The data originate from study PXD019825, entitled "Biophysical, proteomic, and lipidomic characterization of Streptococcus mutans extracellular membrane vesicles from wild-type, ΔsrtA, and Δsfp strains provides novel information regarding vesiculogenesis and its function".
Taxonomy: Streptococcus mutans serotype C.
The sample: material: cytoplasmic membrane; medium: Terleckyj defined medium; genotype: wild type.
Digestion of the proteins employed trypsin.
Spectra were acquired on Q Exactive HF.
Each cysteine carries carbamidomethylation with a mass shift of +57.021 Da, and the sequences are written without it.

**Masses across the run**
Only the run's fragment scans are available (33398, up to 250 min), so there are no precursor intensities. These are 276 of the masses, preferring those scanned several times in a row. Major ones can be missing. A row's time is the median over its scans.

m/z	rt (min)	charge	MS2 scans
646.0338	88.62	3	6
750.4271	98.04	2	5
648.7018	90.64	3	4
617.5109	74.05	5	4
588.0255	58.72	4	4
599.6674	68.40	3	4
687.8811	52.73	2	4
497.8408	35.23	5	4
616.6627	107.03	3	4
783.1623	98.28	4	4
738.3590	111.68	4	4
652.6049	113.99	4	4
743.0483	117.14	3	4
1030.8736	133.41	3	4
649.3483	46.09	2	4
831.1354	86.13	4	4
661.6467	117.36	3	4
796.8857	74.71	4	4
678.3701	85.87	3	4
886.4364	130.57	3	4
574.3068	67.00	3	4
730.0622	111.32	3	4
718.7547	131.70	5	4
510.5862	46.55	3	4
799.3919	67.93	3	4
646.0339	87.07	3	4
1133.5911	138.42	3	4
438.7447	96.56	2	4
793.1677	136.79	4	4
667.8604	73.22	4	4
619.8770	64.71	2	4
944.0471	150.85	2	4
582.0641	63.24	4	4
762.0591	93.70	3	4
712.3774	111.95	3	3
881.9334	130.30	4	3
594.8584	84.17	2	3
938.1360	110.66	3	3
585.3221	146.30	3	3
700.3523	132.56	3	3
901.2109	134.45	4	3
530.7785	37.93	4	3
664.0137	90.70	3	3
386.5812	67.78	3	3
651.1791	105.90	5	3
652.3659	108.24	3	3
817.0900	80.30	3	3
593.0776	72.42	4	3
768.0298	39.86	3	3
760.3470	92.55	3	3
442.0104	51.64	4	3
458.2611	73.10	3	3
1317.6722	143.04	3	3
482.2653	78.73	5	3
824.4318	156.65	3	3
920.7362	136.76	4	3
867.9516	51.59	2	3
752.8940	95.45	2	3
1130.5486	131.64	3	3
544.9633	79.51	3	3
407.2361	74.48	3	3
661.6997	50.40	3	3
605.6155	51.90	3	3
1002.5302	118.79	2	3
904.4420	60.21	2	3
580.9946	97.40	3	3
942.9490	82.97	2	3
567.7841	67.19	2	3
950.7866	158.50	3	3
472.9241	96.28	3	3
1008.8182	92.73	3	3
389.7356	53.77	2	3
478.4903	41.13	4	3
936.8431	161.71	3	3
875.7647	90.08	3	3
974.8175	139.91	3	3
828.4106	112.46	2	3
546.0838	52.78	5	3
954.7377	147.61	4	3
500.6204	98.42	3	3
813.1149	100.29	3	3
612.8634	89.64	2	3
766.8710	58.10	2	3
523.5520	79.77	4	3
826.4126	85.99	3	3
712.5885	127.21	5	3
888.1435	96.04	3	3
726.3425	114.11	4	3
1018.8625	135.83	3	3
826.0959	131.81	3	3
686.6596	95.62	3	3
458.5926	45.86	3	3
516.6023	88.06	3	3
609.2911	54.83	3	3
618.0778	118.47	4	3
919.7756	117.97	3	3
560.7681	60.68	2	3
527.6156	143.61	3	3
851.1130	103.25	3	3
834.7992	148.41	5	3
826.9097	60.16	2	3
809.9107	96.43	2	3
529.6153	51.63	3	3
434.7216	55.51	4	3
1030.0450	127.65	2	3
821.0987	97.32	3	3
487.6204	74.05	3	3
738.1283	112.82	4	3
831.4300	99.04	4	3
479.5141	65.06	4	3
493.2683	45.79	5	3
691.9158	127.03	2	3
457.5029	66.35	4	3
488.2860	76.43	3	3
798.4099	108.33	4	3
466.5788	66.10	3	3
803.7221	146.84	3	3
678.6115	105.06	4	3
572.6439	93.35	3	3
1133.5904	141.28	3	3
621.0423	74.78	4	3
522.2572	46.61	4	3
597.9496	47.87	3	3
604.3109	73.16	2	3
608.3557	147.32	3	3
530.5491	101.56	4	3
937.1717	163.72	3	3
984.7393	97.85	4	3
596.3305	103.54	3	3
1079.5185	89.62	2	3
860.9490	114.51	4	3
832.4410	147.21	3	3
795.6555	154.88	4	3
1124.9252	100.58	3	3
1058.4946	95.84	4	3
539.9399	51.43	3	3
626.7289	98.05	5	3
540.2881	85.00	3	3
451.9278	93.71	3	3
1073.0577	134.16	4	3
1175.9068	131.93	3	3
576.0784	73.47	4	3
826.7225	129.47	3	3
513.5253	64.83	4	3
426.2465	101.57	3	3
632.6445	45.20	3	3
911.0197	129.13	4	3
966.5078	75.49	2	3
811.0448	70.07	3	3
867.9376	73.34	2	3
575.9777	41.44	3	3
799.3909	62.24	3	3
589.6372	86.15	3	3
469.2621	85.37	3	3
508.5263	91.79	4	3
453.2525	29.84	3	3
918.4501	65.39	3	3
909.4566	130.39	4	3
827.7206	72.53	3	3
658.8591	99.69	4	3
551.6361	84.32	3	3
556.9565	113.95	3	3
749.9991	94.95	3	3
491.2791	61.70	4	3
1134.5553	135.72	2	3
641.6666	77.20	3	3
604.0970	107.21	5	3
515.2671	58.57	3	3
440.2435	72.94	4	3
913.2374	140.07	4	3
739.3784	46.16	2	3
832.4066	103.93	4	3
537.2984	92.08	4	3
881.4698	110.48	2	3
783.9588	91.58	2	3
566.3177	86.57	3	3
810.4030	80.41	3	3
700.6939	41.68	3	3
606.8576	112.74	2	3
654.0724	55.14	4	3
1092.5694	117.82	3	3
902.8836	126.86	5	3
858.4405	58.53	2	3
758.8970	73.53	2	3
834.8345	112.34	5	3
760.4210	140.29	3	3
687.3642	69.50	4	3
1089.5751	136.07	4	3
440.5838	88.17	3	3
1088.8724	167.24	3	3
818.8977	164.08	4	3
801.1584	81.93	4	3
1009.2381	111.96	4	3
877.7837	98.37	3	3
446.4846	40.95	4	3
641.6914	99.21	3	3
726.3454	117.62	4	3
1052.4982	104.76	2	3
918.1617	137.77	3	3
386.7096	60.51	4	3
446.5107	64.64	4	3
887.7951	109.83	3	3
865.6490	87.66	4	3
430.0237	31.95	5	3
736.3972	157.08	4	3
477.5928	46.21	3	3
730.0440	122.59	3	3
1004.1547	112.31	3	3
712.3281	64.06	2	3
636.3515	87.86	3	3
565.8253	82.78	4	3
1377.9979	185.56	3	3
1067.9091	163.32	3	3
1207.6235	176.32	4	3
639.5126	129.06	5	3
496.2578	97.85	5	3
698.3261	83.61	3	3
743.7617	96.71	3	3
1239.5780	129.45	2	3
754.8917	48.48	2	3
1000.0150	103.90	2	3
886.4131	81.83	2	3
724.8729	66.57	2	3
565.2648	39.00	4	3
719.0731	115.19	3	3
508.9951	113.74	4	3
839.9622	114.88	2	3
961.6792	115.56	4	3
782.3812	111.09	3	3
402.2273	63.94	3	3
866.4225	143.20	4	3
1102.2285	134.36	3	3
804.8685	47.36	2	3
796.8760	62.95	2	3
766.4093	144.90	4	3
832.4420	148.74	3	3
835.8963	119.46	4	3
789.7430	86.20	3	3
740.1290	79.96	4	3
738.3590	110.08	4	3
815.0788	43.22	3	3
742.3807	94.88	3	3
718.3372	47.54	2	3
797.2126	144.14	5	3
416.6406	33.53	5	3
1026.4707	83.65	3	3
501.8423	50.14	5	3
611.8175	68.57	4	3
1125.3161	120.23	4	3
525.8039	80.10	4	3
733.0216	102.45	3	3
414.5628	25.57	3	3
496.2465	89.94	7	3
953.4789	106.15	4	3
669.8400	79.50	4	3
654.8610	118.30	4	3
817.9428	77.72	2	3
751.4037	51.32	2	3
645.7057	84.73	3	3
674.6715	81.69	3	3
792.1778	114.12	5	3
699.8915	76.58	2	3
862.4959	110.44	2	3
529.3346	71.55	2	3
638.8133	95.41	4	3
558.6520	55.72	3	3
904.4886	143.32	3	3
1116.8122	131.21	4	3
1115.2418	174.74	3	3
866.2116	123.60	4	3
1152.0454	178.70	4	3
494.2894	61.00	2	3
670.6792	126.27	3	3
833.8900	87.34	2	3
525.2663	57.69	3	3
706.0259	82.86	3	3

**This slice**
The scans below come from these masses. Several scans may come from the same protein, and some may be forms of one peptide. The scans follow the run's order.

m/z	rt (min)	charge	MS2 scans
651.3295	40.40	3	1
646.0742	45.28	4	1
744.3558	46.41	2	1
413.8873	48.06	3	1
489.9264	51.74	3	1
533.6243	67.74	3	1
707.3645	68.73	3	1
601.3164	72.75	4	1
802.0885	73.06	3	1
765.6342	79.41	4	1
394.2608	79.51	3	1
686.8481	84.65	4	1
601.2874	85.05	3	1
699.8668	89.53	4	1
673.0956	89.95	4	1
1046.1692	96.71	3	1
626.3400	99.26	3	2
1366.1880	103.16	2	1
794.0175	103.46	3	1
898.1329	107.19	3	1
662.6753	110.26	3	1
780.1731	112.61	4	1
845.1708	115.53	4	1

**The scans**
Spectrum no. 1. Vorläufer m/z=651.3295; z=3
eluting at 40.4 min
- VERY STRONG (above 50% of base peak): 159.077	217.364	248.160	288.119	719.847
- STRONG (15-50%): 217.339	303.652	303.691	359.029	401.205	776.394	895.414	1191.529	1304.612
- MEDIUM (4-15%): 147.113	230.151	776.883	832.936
Assignments:
b(3)	288.119
y(2)	248.160
b(2)	159.077
y(13)++	719.847
y(14)++	776.394
y(8)	895.414
b(4)	401.205
y(15)++	832.936
y(1)	147.113
y(2)-H2O	230.151
Peptide: TGEILATSQRPSFNSDTK - 90%
Protein: Penicillin-binding protein PBP2X (pbp2x, A0AAX1K0V7)

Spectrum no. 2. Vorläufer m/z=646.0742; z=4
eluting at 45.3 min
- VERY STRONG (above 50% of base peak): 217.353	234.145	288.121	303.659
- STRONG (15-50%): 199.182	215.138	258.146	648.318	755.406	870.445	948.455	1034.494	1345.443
Assignments:
y(2)	234.145
b(3)	288.121
y(19)++	1034.494
b(8)-H2O	755.406
KE internal	258.146
y(6)	648.318
y(17)++	948.455
Peptide: TGEILATSQRPSFNSDTKEGLDSK - 60%
Protein: Penicillin-binding protein PBP2X (pbp2x, A0AAX1K0V7), if the peptide is right

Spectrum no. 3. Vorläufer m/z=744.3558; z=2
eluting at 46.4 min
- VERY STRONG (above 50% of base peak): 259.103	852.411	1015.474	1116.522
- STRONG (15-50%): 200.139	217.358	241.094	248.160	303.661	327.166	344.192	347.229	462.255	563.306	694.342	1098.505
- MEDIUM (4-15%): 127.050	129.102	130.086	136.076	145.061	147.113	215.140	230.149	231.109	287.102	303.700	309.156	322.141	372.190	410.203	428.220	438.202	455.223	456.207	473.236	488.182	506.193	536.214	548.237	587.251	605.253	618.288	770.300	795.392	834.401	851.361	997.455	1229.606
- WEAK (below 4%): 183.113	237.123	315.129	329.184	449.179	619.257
Assignments:
y(10)	1116.522
y(8)	852.411
y(9)	1015.474
b(3)	259.103
a(4)	344.192
y(4)	462.255
y(5)	563.306
b(3)-H2O	241.094
y(2)	248.160
y(6)	694.342
y(3)	347.229
y(10)-H2O	1098.505
y(7)	795.392
y(8)-H2O	834.401
b(5)-NH3	456.207
y(1)	147.113
y(11)	1229.606
b(4)	372.190
b(5)	473.236
a(3)	231.109
y(1)-H2O	129.102
y(9)-H2O	997.455
immonium Y	136.076
y(1)-NH3	130.086
TYG internal	322.141
b(5)-H2O	455.223
y(2)-H2O	230.149
b(2)	145.061
b(2)-H2O	127.050
IT internal	215.140
b(6)-H2O	618.288
NIT internal	329.184
Peptide: GSNITYGTMTDVTK - 99%
Protein: Penicillin-binding protein PBP2X (pbp2x, A0AAX1K0V7)

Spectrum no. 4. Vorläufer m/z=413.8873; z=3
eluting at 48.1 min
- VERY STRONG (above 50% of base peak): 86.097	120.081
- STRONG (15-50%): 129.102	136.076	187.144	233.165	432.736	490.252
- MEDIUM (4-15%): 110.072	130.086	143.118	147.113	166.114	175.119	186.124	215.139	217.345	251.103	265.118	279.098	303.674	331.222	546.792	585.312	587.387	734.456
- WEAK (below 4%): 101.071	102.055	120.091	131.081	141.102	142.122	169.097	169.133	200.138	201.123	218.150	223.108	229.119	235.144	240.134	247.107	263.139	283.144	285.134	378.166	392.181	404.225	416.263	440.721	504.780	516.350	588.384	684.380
Assignments:
immonium F	120.081
immonium L/I	86.097
immonium Y	136.076
a(2)	233.165
y(8)++	490.252
y(7)++	432.736
DY-CO internal	251.103
y(1)	175.119
y(2)	331.222
DY internal	279.098
y(2)++	166.114
y(5)-NH3	585.312
y(9)++	546.792
DYV internal	378.166
LD-CO internal	201.123
YV-CO internal	235.144
YV internal	263.139
LD internal	229.119
y(6)-NH3	684.380
LDY internal	392.181
Peptide: FLDYVVGDRR - 99%
Protein: Penicillin-binding protein PBP2X (pbp2x, A0AAX1K0V7)

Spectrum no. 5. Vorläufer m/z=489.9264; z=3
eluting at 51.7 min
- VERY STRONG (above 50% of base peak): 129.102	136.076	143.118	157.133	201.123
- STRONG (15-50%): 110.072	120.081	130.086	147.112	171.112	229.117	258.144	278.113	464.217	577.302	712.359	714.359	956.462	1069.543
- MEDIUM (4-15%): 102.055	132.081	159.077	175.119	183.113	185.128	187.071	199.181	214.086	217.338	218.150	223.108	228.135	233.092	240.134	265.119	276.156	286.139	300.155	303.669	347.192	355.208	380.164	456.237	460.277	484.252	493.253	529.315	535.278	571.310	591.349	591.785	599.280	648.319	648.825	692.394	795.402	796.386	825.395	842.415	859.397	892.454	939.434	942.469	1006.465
Assignments:
y(1)-H2O	129.102
a(2)	143.118
y(1)	147.112
b(2)	171.112
y(4)	464.217
y(6)	714.359
y(8)	956.462
y(5)	577.302
y(1)-NH3	130.086
immonium H	110.072
y(9)	1069.543
a(3)	258.144
ADI internal	300.155
y(2)	276.156
y(9)++	535.278
immonium E	102.055
b(3)	286.139
y(7)-NH3	825.395
LNQH internal	493.253
prec-NH3+++	484.252
NQH internal	380.164
y(8)-NH3	939.434
y(7)	842.415
Peptide: VADILNQHLGMEK - 99%
Protein: Penicillin-binding protein PBP2X (pbp2x, A0AAX1K0V7)
Probably co-isolated: AIYNFM[+15.9949]LDEHAK/3 at m/z 489.90, with b(2) 185.128, y(2) 218.150, y(3) 355.208, y(5) 599.280, y(6) 712.359, y(7) 859.397, y(8) 1006.465

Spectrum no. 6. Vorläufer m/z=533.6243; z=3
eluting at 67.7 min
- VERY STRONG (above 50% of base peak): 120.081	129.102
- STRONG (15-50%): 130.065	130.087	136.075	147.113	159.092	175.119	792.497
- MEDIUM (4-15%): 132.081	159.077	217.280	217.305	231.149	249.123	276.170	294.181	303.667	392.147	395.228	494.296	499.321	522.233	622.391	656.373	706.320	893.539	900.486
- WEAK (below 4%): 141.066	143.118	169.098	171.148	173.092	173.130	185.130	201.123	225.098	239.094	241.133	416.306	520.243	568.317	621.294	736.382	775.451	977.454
Assignments:
y(1)-H2O	129.102
immonium F	120.081
immonium W	159.092
y(1)-NH3	130.087
y(1)	147.113
y(7)	792.497
y(5)	622.391
TF internal	249.123
y(3)	395.228
y(4)	494.296
y(8)	893.539
TG internal	159.077
FED internal	392.147
y(2)	294.181
b(2)	276.170
b(5)	706.320
b(4)	520.243
TG-H2O internal	141.066
VT internal	201.123
VT-CO internal	173.130
Peptide: KFEDWTGIKVTFK - 99%
Protein: Penicillin-binding protein PBP2X (pbp2x, A0AAX1K0V7)

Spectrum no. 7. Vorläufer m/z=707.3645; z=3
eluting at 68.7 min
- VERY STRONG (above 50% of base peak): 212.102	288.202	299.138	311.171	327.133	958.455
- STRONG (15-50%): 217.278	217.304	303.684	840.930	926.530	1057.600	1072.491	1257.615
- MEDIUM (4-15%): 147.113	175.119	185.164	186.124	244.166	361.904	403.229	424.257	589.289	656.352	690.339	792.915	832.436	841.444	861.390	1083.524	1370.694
Assignments:
a(2)	299.138
y(9)	958.455
y(2)	288.202
b(2)	327.133
PNV internal	311.171
PN internal	212.102
y(10)	1072.491
y(12)	1257.615
y(16)++	840.930
y(6)	690.339
y(13)	1370.694
GK internal	186.124
y(5)	589.289
LPNV internal	424.257
y(8)	861.390
y(1)	175.119
b(15)-H2O++	792.915
y(3)	403.229
Peptide: YYLPNVIGKNPGNTADDLR - 99%
Protein: Penicillin-binding protein PBP2X (pbp2x, A0AAX1K0V7)

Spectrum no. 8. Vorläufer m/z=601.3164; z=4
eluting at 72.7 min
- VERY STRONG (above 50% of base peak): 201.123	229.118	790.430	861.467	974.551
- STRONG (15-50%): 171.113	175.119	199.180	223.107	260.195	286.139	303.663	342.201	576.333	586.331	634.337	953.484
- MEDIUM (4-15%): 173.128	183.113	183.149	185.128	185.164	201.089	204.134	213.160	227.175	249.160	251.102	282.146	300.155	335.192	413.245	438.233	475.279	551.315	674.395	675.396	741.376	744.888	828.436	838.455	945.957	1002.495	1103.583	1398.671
Relative to scan 5, this peptide measures about 934.48 Da heavier. Recurring here: scan 5's b(2) and b(3). Shifted by that mass, divided by the ion's charge: that scan's y(4) to 1398.671 (y(12) here), y(9)++ to 1002.495 (y(17)++ here).
Assignments:
y(5)	576.333
y(8)	953.484
b(3)	286.139
b(2)	171.113
y(2)	260.195
y(12)	1398.671
y(6)	675.396
y(7)	838.455
y(17)++	1002.495
y(4)	475.279
y(16)++	945.957
Peptide: VADILNQHLGMEKDYVTSQLK - 99%
Protein: Penicillin-binding protein PBP2X (pbp2x, A0AAX1K0V7)

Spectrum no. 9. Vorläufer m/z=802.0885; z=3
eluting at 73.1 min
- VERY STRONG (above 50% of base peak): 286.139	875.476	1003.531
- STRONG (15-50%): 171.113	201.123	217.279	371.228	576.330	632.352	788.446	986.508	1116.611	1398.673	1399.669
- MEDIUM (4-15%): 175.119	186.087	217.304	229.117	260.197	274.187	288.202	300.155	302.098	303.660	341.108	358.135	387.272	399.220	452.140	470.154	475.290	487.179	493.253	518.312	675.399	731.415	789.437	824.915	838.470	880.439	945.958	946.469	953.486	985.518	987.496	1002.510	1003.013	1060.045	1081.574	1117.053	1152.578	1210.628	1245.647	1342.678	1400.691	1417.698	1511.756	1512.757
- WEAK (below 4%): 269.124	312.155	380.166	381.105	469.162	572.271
Assignments:
b(3)	286.139
b(2)	171.113
y(5)	576.330
y(12) iso1	1399.669
y(12)	1398.673
y(3)-NH3	371.228
y(17)++ iso1	1003.013
ADI internal	300.155
y(13) iso1	1512.757
y(8)	953.486
y(14)++	824.915
y(7)	838.470
y(6)	675.399
y(9)	1081.574
y(15)-NH3++	880.439
y(13)	1511.756
y(2)	260.197
y(10)	1210.628
y(17)++	1002.510
y(4)	475.290
b(4)	399.220
y(16)++	945.958
NQH internal	380.166
Peptide: VADILNQHLGMEKDYVTSQLK as its M+2 isotope - 60%; or VADILN[+0.9840]QHLGMEKDYVTSQLK as its M+1 isotope - 30%; or VADILNQ[+0.9840]HLGMEKDYVTSQLK as its M+1 isotope - 5%
Protein: Penicillin-binding protein PBP2X (pbp2x, A0AAX1K0V7)

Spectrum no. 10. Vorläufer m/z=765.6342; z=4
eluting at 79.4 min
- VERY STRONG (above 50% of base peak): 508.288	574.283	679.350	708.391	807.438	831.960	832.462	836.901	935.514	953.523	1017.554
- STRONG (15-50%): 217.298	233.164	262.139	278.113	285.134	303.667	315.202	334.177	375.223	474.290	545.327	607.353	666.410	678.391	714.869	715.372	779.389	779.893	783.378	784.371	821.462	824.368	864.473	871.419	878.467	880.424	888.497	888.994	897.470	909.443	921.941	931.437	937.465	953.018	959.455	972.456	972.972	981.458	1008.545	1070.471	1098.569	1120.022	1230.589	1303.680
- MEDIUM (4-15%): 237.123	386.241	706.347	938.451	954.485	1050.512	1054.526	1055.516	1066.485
Assignments:
b(15)++	836.901
b(10)++	574.283
y(6)	708.391
y(8)	935.514
b(12)++	679.350
b(18)-H2O++	972.456
b(13)++ iso1	715.372
y(3)	375.223
y(2)	262.139
b(13)++	714.869
y(9)	1098.569
y(5)	545.327
b(20)++	1120.022
YN internal	278.113
b(17)-H2O++	921.941
b(16)++	880.424
b(14)++ iso1	779.893
YAV internal	334.177
b(18)++	981.458
y(4)	474.290
b(14)++	779.389
b(16)-H2O++	871.419
b(6)	706.347
Peptide: RGTIYDRNGNPIAEDSTTYNIYAVIDK - 99%
Protein: Penicillin-binding protein PBP2X (pbp2x, A0AAX1K0V7)

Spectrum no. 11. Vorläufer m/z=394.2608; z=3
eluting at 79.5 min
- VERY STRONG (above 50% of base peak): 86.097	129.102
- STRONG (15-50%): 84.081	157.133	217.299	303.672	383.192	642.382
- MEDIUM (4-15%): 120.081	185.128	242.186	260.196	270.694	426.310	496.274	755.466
Assignments:
immonium L/I	86.097
y(1)-H2O	129.102
y(6)	642.382
a(2)	157.133
immonium K-NH3	84.081
PGLD internal	383.192
y(2)	260.196
y(7)	755.466
b(4)	426.310
b(2)	185.128
y(2)-H2O	242.186
PGLDL internal	496.274
Peptide: LALKLPGLDLK - 90%
Protein: Dihydroorotate dehydrogenase (pyrD, A0AAX1K3T9)

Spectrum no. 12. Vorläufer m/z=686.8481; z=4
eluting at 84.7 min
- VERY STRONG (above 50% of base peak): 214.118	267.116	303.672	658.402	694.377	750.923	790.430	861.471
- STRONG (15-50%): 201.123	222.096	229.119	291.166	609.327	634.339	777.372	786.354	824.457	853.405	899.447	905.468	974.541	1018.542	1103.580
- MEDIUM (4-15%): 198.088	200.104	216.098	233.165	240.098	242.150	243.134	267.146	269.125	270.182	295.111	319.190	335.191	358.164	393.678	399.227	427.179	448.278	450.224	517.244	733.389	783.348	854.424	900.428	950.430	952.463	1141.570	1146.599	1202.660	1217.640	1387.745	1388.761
Assignments:
a(2)	267.116
y(13)++	694.377
y(14)++	750.923
y(8)	905.468
y(15)++	824.457
y(7)	777.372
y(9)	1018.542
y(3)	291.166
y(11)++	609.327
y(11)	1217.640
y(10)	1146.599
b(2)	295.111
y(13)	1387.745
PNG internal	269.125
GLA internal	242.150
Peptide: MYPNGTFASQFIGLAQIKENKDGSK - 90%
Protein: Penicillin-binding protein PBP2X (pbp2x, A0AAX1K0V7)

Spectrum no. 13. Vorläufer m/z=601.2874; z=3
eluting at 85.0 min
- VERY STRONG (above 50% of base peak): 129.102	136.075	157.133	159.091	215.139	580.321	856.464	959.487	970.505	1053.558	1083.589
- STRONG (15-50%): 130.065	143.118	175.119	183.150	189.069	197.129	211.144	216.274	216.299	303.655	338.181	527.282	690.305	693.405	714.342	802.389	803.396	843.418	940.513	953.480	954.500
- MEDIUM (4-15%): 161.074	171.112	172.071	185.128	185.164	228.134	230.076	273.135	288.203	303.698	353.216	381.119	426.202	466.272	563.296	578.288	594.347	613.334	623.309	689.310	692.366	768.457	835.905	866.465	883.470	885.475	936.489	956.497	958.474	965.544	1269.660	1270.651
Assignments:
y(7)	970.505
immonium W	159.091
y(6)	856.464
y(8)	1083.589
y(4)	580.321
immonium Y	136.075
y(1)	175.119
y(5)	693.405
y(7)-NH3	953.480
b(2)	189.069
y(2)	338.181
y(3)	466.272
y(9)	1269.660
y(4)-NH3	563.296
y(10)++	692.366
a(2)	161.074
Peptide: MGNDNWLNYLNKYR as its M+1 isotope - 95%
Protein: Penicillin-binding protein PBP2X (pbp2x, A0AAX1K0V7)

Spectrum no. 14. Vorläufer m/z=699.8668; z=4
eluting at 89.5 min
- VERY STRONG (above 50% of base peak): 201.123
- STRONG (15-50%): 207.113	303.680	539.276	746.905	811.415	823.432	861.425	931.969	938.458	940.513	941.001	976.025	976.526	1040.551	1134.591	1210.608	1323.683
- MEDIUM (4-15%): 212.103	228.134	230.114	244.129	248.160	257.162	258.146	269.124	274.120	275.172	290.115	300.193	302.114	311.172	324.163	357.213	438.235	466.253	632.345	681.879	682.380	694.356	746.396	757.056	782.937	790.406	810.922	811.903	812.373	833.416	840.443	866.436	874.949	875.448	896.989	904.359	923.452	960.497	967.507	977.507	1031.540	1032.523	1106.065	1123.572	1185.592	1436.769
Assignments:
b(2)	201.123
y(12)	1323.683
y(18)++ iso1	976.526
y(21)++	1134.591
y(19)++	1040.551
y(11)	1210.608
y(8)	938.458
y(18)++	976.025
y(17)++	940.513
y(7)	823.432
y(4)	539.276
y(22)+++	790.406
y(10)	1123.572
y(14)++	782.937
y(20)++	1106.065
GAT-H2O internal	212.103
y(3)	438.235
QV internal	228.134
y(2)-NH3	258.146
GAT internal	230.114
y(19)-H2O++	1031.540
y(2)	275.172
y(13)	1436.769
y(2)-H2O	257.162
y(18)-NH3++	967.507
b(4)	357.213
DK internal	244.129
TGM internal	290.115
b(3)	300.193
y(15)++	840.443
y(16)++	896.989
Peptide: SLVGATGMEASLDKILSGKDGQVTYQK - 99%
Protein: Penicillin-binding protein PBP2X (pbp2x, A0AAX1K0V7)

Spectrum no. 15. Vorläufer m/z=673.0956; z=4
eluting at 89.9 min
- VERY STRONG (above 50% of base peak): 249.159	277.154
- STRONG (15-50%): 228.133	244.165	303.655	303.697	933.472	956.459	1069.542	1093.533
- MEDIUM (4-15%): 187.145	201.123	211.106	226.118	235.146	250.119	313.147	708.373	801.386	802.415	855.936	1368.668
Assignments:
a(2)	249.159
b(2)	277.154
y(19)++	1093.533
y(8)	956.459
VQ internal	228.133
y(9)	1069.542
y(12)	1368.668
b(14)-NH3++	802.415
QPS internal	313.147
y(15)++	855.936
QP internal	226.118
Peptide: LYVQPSQYDKVADILNQHLGMEK - 90%
Protein: Penicillin-binding protein PBP2X (pbp2x, A0AAX1K0V7)

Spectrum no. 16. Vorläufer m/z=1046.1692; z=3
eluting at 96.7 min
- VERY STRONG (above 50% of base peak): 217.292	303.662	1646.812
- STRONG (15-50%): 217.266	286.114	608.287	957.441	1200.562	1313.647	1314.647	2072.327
Assignments:
y(15)	1646.812
y(6)	608.287
y(12) iso1	1314.647
y(9)	957.441
b(3)	286.114
y(12)	1313.647
y(11)	1200.562
Peptide: NGNPIAEDSTTYNIYAVIDKSYVSTSGEK - 60%
Protein: Penicillin-binding protein PBP2X (pbp2x, A0AAX1K0V7), if the peptide is right

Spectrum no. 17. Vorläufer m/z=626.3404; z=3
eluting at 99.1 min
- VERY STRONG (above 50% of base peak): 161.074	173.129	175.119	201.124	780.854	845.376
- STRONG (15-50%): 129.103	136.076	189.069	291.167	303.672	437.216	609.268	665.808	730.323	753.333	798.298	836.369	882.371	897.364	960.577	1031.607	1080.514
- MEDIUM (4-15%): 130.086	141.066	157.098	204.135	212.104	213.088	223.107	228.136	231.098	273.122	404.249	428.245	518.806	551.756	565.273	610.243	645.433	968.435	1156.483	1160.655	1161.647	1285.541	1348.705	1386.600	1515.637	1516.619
Compared with scan 14, this peptide measures about 919.44 Da lighter. Recurring here: scan 14's b(2). Shifted by that mass: that scan's y(10) to 204.135 (y(2) here), y(11) to 291.167 (y(3) here), y(12) to 404.249 (y(4) here).
Assignments:
a(2)	173.129
b(2)	201.124
y(10)	1031.607
y(1)-H2O	129.103
y(3)	291.167
y(9)	960.577
y(6)	645.433
y(13)	1348.705
y(4)	404.249
y(11)	1160.655
y(2)	204.135
VGA internal	228.136
y(1)-NH3	130.086
b(5)	428.245
Peptide: SLVGATGMEASLDKILSGK - 99%
Protein: Penicillin-binding protein PBP2X (pbp2x, A0AAX1K0V7)

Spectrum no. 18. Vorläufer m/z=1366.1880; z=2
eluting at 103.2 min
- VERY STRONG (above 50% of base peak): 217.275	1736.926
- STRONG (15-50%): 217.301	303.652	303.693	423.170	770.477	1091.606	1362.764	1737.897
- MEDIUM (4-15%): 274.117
Assignments:
y(17)	1736.926
b(3)	423.170
y(8)	770.477
y(11)	1091.606
y(14)	1362.764
b(2)-H2O	274.117
Peptide: QYMVTVGTDPNYGTLYSASLGGPVIK - 60%
Protein: Penicillin-binding protein PBP2X (pbp2x, A0AAX1K0V7), if the peptide is right

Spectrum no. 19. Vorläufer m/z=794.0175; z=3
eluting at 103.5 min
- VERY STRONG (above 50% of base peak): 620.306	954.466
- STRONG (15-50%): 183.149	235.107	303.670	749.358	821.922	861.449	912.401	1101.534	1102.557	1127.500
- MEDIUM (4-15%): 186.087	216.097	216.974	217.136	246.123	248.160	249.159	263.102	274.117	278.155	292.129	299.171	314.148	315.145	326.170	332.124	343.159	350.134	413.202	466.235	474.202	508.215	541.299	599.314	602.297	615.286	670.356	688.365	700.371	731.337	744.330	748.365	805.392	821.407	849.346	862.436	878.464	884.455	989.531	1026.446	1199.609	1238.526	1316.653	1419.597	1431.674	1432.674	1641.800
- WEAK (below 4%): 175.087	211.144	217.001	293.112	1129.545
Assignments:
y(6)	620.306
a(2)	235.107
y(10)	1127.500
y(7)	749.358
y(8)	912.401
b(2)	263.102
y(9)	1026.446
y(7)-H2O	731.337
YQ internal	292.129
SW internal	274.117
b(7)	849.346
TN internal	216.097
b(3)	350.134
SW-CO internal	246.123
NAL internal	299.171
NA internal	186.087
y(11)-NH3	1238.526
WQ internal	315.145
QNA internal	314.148
PGSTM internal	474.202
b(3)-H2O	332.124
y(6)-H2O	602.297
y(2)	278.155
PGST internal	343.159
y(4)	466.235
YE internal	293.112
Peptide: DFSWQNALYQTNYEPGSTMK - 90%
Protein: Penicillin-binding protein PBP2X (pbp2x, A0AAX1K0V7)

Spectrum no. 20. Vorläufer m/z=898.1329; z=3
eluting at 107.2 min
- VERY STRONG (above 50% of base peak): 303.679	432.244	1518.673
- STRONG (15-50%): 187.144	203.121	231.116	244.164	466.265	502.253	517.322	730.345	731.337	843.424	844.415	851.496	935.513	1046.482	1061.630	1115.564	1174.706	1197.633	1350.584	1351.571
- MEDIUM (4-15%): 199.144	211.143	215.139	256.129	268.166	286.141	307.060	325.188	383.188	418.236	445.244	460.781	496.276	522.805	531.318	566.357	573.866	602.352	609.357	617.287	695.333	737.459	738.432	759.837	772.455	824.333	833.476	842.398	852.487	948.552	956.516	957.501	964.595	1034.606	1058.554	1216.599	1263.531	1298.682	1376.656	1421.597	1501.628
Assignments:
y(14)	1518.673
y(12)	1350.584
b(10)	1061.630
y(9)	1046.482
b(9)-NH3++	466.265
b(11)	1174.706
b(8)	851.496
y(13)	1421.597
y(11)	1263.531
b(2)	211.143
y(6)	695.333
PGLD internal	383.188
y(14)++	759.837
b(8)-H2O	833.476
b(5)	496.276
y(7)	842.398
b(3)	268.166
b(6)	609.357
b(9)	948.552
b(10)++	531.318
y(14)-NH3	1501.628
GLD internal	286.141
b(10)-NH3++	522.805
b(7)	737.459
PAS internal	256.129
NPI internal	325.188
Peptide: LPGLDLKNPIIPASGCFGFGQEYAK - 99%
Protein: Dihydroorotate dehydrogenase (pyrD, A0AAX1K3T9)

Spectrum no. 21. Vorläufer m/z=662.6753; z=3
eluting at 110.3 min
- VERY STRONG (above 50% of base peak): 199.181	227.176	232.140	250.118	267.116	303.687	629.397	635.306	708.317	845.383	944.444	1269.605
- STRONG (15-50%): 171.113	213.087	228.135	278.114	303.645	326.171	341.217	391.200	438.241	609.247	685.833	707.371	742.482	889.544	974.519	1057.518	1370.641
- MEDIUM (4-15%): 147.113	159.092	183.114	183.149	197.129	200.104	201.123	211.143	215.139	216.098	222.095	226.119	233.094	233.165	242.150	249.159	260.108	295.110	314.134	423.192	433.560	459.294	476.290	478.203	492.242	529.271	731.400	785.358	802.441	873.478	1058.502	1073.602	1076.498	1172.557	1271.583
Against scan 12, this peptide measures about 758.36 Da lighter. Shared peaks include scan 12's b(2). Shifted by that mass: that scan's y(8) to 147.113 (y(1) here), y(13) to 629.397 (y(6) here).
Assignments:
y(6)	629.397
a(2)	267.116
y(7)	742.482
y(8)	889.544
y(4)	459.294
b(2)	295.110
y(1)	147.113
Peptide: MYPNGTFASQFIGLAQIK - 90%
Protein: Penicillin-binding protein PBP2X (pbp2x, A0AAX1K0V7)
Probably co-isolated: LLNYITPDIVHVMMDGR/3 at m/z 663.01, with b(2) 227.176, y(2) 232.140, b(3) 341.217, y(5) 609.247, y(6) 708.317, y(8) 944.444, y(10) 1172.557, y(11) 1269.605

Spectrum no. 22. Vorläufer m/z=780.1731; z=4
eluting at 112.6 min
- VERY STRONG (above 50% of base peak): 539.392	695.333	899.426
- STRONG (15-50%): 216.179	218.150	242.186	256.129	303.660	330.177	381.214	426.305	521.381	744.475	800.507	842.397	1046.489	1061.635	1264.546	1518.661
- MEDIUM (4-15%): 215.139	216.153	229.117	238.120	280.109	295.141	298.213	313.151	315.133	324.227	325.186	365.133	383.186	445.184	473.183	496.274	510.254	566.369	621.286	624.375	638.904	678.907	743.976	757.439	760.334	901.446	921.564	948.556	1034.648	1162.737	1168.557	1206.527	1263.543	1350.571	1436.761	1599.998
Compared with scan 20, the neutral mass is about 425.29 Da heavier. The peaks in common include that scan's y(6), y(7), y(9), y(11), y(12) and y(14). Shifted by that mass, divided by the ion's charge: that scan's b(5) to 921.564 (b(9) here), b(6) to 1034.648 (b(10) here), b(7) to 1162.737 (b(11) here), b(10)++ to 743.976 (b(14)++ here), b(11) to 1599.998 (b(15) here).
Assignments:
y(8)	899.426
b(5)	539.392
y(6)	695.333
y(9)	1046.489
y(7)	842.397
b(4)	426.305
b(15)++	800.507
LK internal	242.186
y(3)	381.214
y(2)	218.150
PAS internal	256.129
b(5)-H2O	521.381
y(14)	1518.661
y(12)	1350.571
y(4)	510.254
y(10)	1206.527
b(15)	1599.998
y(11)	1263.543
b(12)++	638.904
b(10)	1034.648
NPI internal	325.186
PGLDL internal	496.274
PASG internal	313.151
b(14)++	743.976
b(3)	298.213
b(11)	1162.737
y(5)-NH3	621.286
b(16)+++	566.369
b(9)	921.564
PASGC internal	473.183
PII internal	324.227
b(13)-NH3++	678.907
LD internal	229.117
Peptide: LALKLPGLDLKNPIIPASGCFGFGQEYAK - 99%
Protein: Dihydroorotate dehydrogenase (pyrD, A0AAX1K3T9)

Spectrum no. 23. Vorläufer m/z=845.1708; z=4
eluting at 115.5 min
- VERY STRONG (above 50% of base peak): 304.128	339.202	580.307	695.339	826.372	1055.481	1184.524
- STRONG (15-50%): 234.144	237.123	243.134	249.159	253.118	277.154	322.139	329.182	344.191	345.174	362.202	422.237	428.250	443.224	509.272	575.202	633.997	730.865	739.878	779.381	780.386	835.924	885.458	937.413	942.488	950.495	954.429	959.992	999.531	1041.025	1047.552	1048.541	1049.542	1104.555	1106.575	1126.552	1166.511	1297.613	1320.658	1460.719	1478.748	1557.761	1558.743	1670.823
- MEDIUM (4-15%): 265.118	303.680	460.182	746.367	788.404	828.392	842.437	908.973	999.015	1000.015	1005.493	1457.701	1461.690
Assignments:
y(10)	1184.524
y(9)	1055.481
y(7)	826.372
y(6)	695.339
PIQ internal	339.202
y(5)	580.307
y(11)	1297.613
YL-CO internal	249.159
b(14)++	739.878
y(4)	509.272
b(18)-H2O++	950.495
y(2)	234.144
b(14)	1478.748
y(3)	362.202
y(8)	954.429
b(14)-H2O++	730.865
y(3)-NH3	345.174
y(10)-H2O	1166.511
prec+++	1126.552
b(14)-H2O	1460.719
y(8)-NH3	937.413
YT-CO internal	237.123
b(19)++	1041.025
b(4)	443.224
b(12)	1320.658
y(3)-H2O	344.191
LE internal	243.134
YL internal	277.154
YT internal	265.118
b(8)	842.437
b(9)	1005.493
b(15)++	788.404
b(17)++	908.973
Peptide: KAQDGKDVYTTLSAPIQTYLETQMDAFQSK - 99%
Protein: Penicillin-binding protein PBP2X (pbp2x, A0AAX1K0V7)

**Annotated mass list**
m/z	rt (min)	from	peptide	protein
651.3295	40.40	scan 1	TGEILATSQRPSFNSDTK	pbp2x
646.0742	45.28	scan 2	TGEILATSQRPSFNSDTKEGLDSK (uncertain)	pbp2x, if the peptide is right
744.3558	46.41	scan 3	GSNITYGTMTDVTK	pbp2x
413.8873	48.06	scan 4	FLDYVVGDRR	pbp2x
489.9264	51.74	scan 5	VADILNQHLGMEK	pbp2x
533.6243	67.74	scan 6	KFEDWTGIKVTFK	pbp2x
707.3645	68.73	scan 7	YYLPNVIGKNPGNTADDLR	pbp2x
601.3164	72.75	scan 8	VADILNQHLGMEKDYVTSQLK	pbp2x
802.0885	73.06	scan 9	VADILNQHLGMEKDYVTSQLK as its M+2 isotope (uncertain)	pbp2x
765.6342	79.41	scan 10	RGTIYDRNGNPIAEDSTTYNIYAVIDK	pbp2x
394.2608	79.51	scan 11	LALKLPGLDLK	pyrD
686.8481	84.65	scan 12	MYPNGTFASQFIGLAQIKENKDGSK	pbp2x
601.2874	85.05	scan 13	MGNDNWLNYLNKYR as its M+1 isotope	pbp2x
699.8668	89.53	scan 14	SLVGATGMEASLDKILSGKDGQVTYQK	pbp2x
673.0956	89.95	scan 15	LYVQPSQYDKVADILNQHLGMEK	pbp2x
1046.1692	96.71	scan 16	NGNPIAEDSTTYNIYAVIDKSYVSTSGEK (uncertain)	pbp2x, if the peptide is right
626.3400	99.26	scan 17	SLVGATGMEASLDKILSGK	pbp2x
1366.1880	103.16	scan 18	QYMVTVGTDPNYGTLYSASLGGPVIK (uncertain)	pbp2x, if the peptide is right
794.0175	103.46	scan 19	DFSWQNALYQTNYEPGSTMK	pbp2x
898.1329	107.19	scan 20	LPGLDLKNPIIPASGCFGFGQEYAK	pyrD
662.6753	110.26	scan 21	MYPNGTFASQFIGLAQIK	pbp2x
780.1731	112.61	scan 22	LALKLPGLDLKNPIIPASGCFGFGQEYAK	pyrD
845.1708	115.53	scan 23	KAQDGKDVYTTLSAPIQTYLETQMDAFQSK	pbp2x

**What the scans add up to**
- Scans 1, 3, 4, 5, 6, 7, 8, 9, 10, 12, 13, 14, 15, 17, 19, 21 and 23: 16 peptides of Penicillin-binding protein PBP2X (pbp2x, A0AAX1K0V7). These scans cover residues 8-17, 77-103, 113-143, 156-169, 188-239, 255-284, 299-316, 323-342, 409-422, 634-652 and 707-719 of its 749 residues. Scans 2, 16 and 18 may belong here too.
- Scans 11, 20 and 22: 3 peptides of Dihydroorotate dehydrogenase (pyrD, A0AAX1K3T9). These scans cover residues 5-33 of its 309 residues.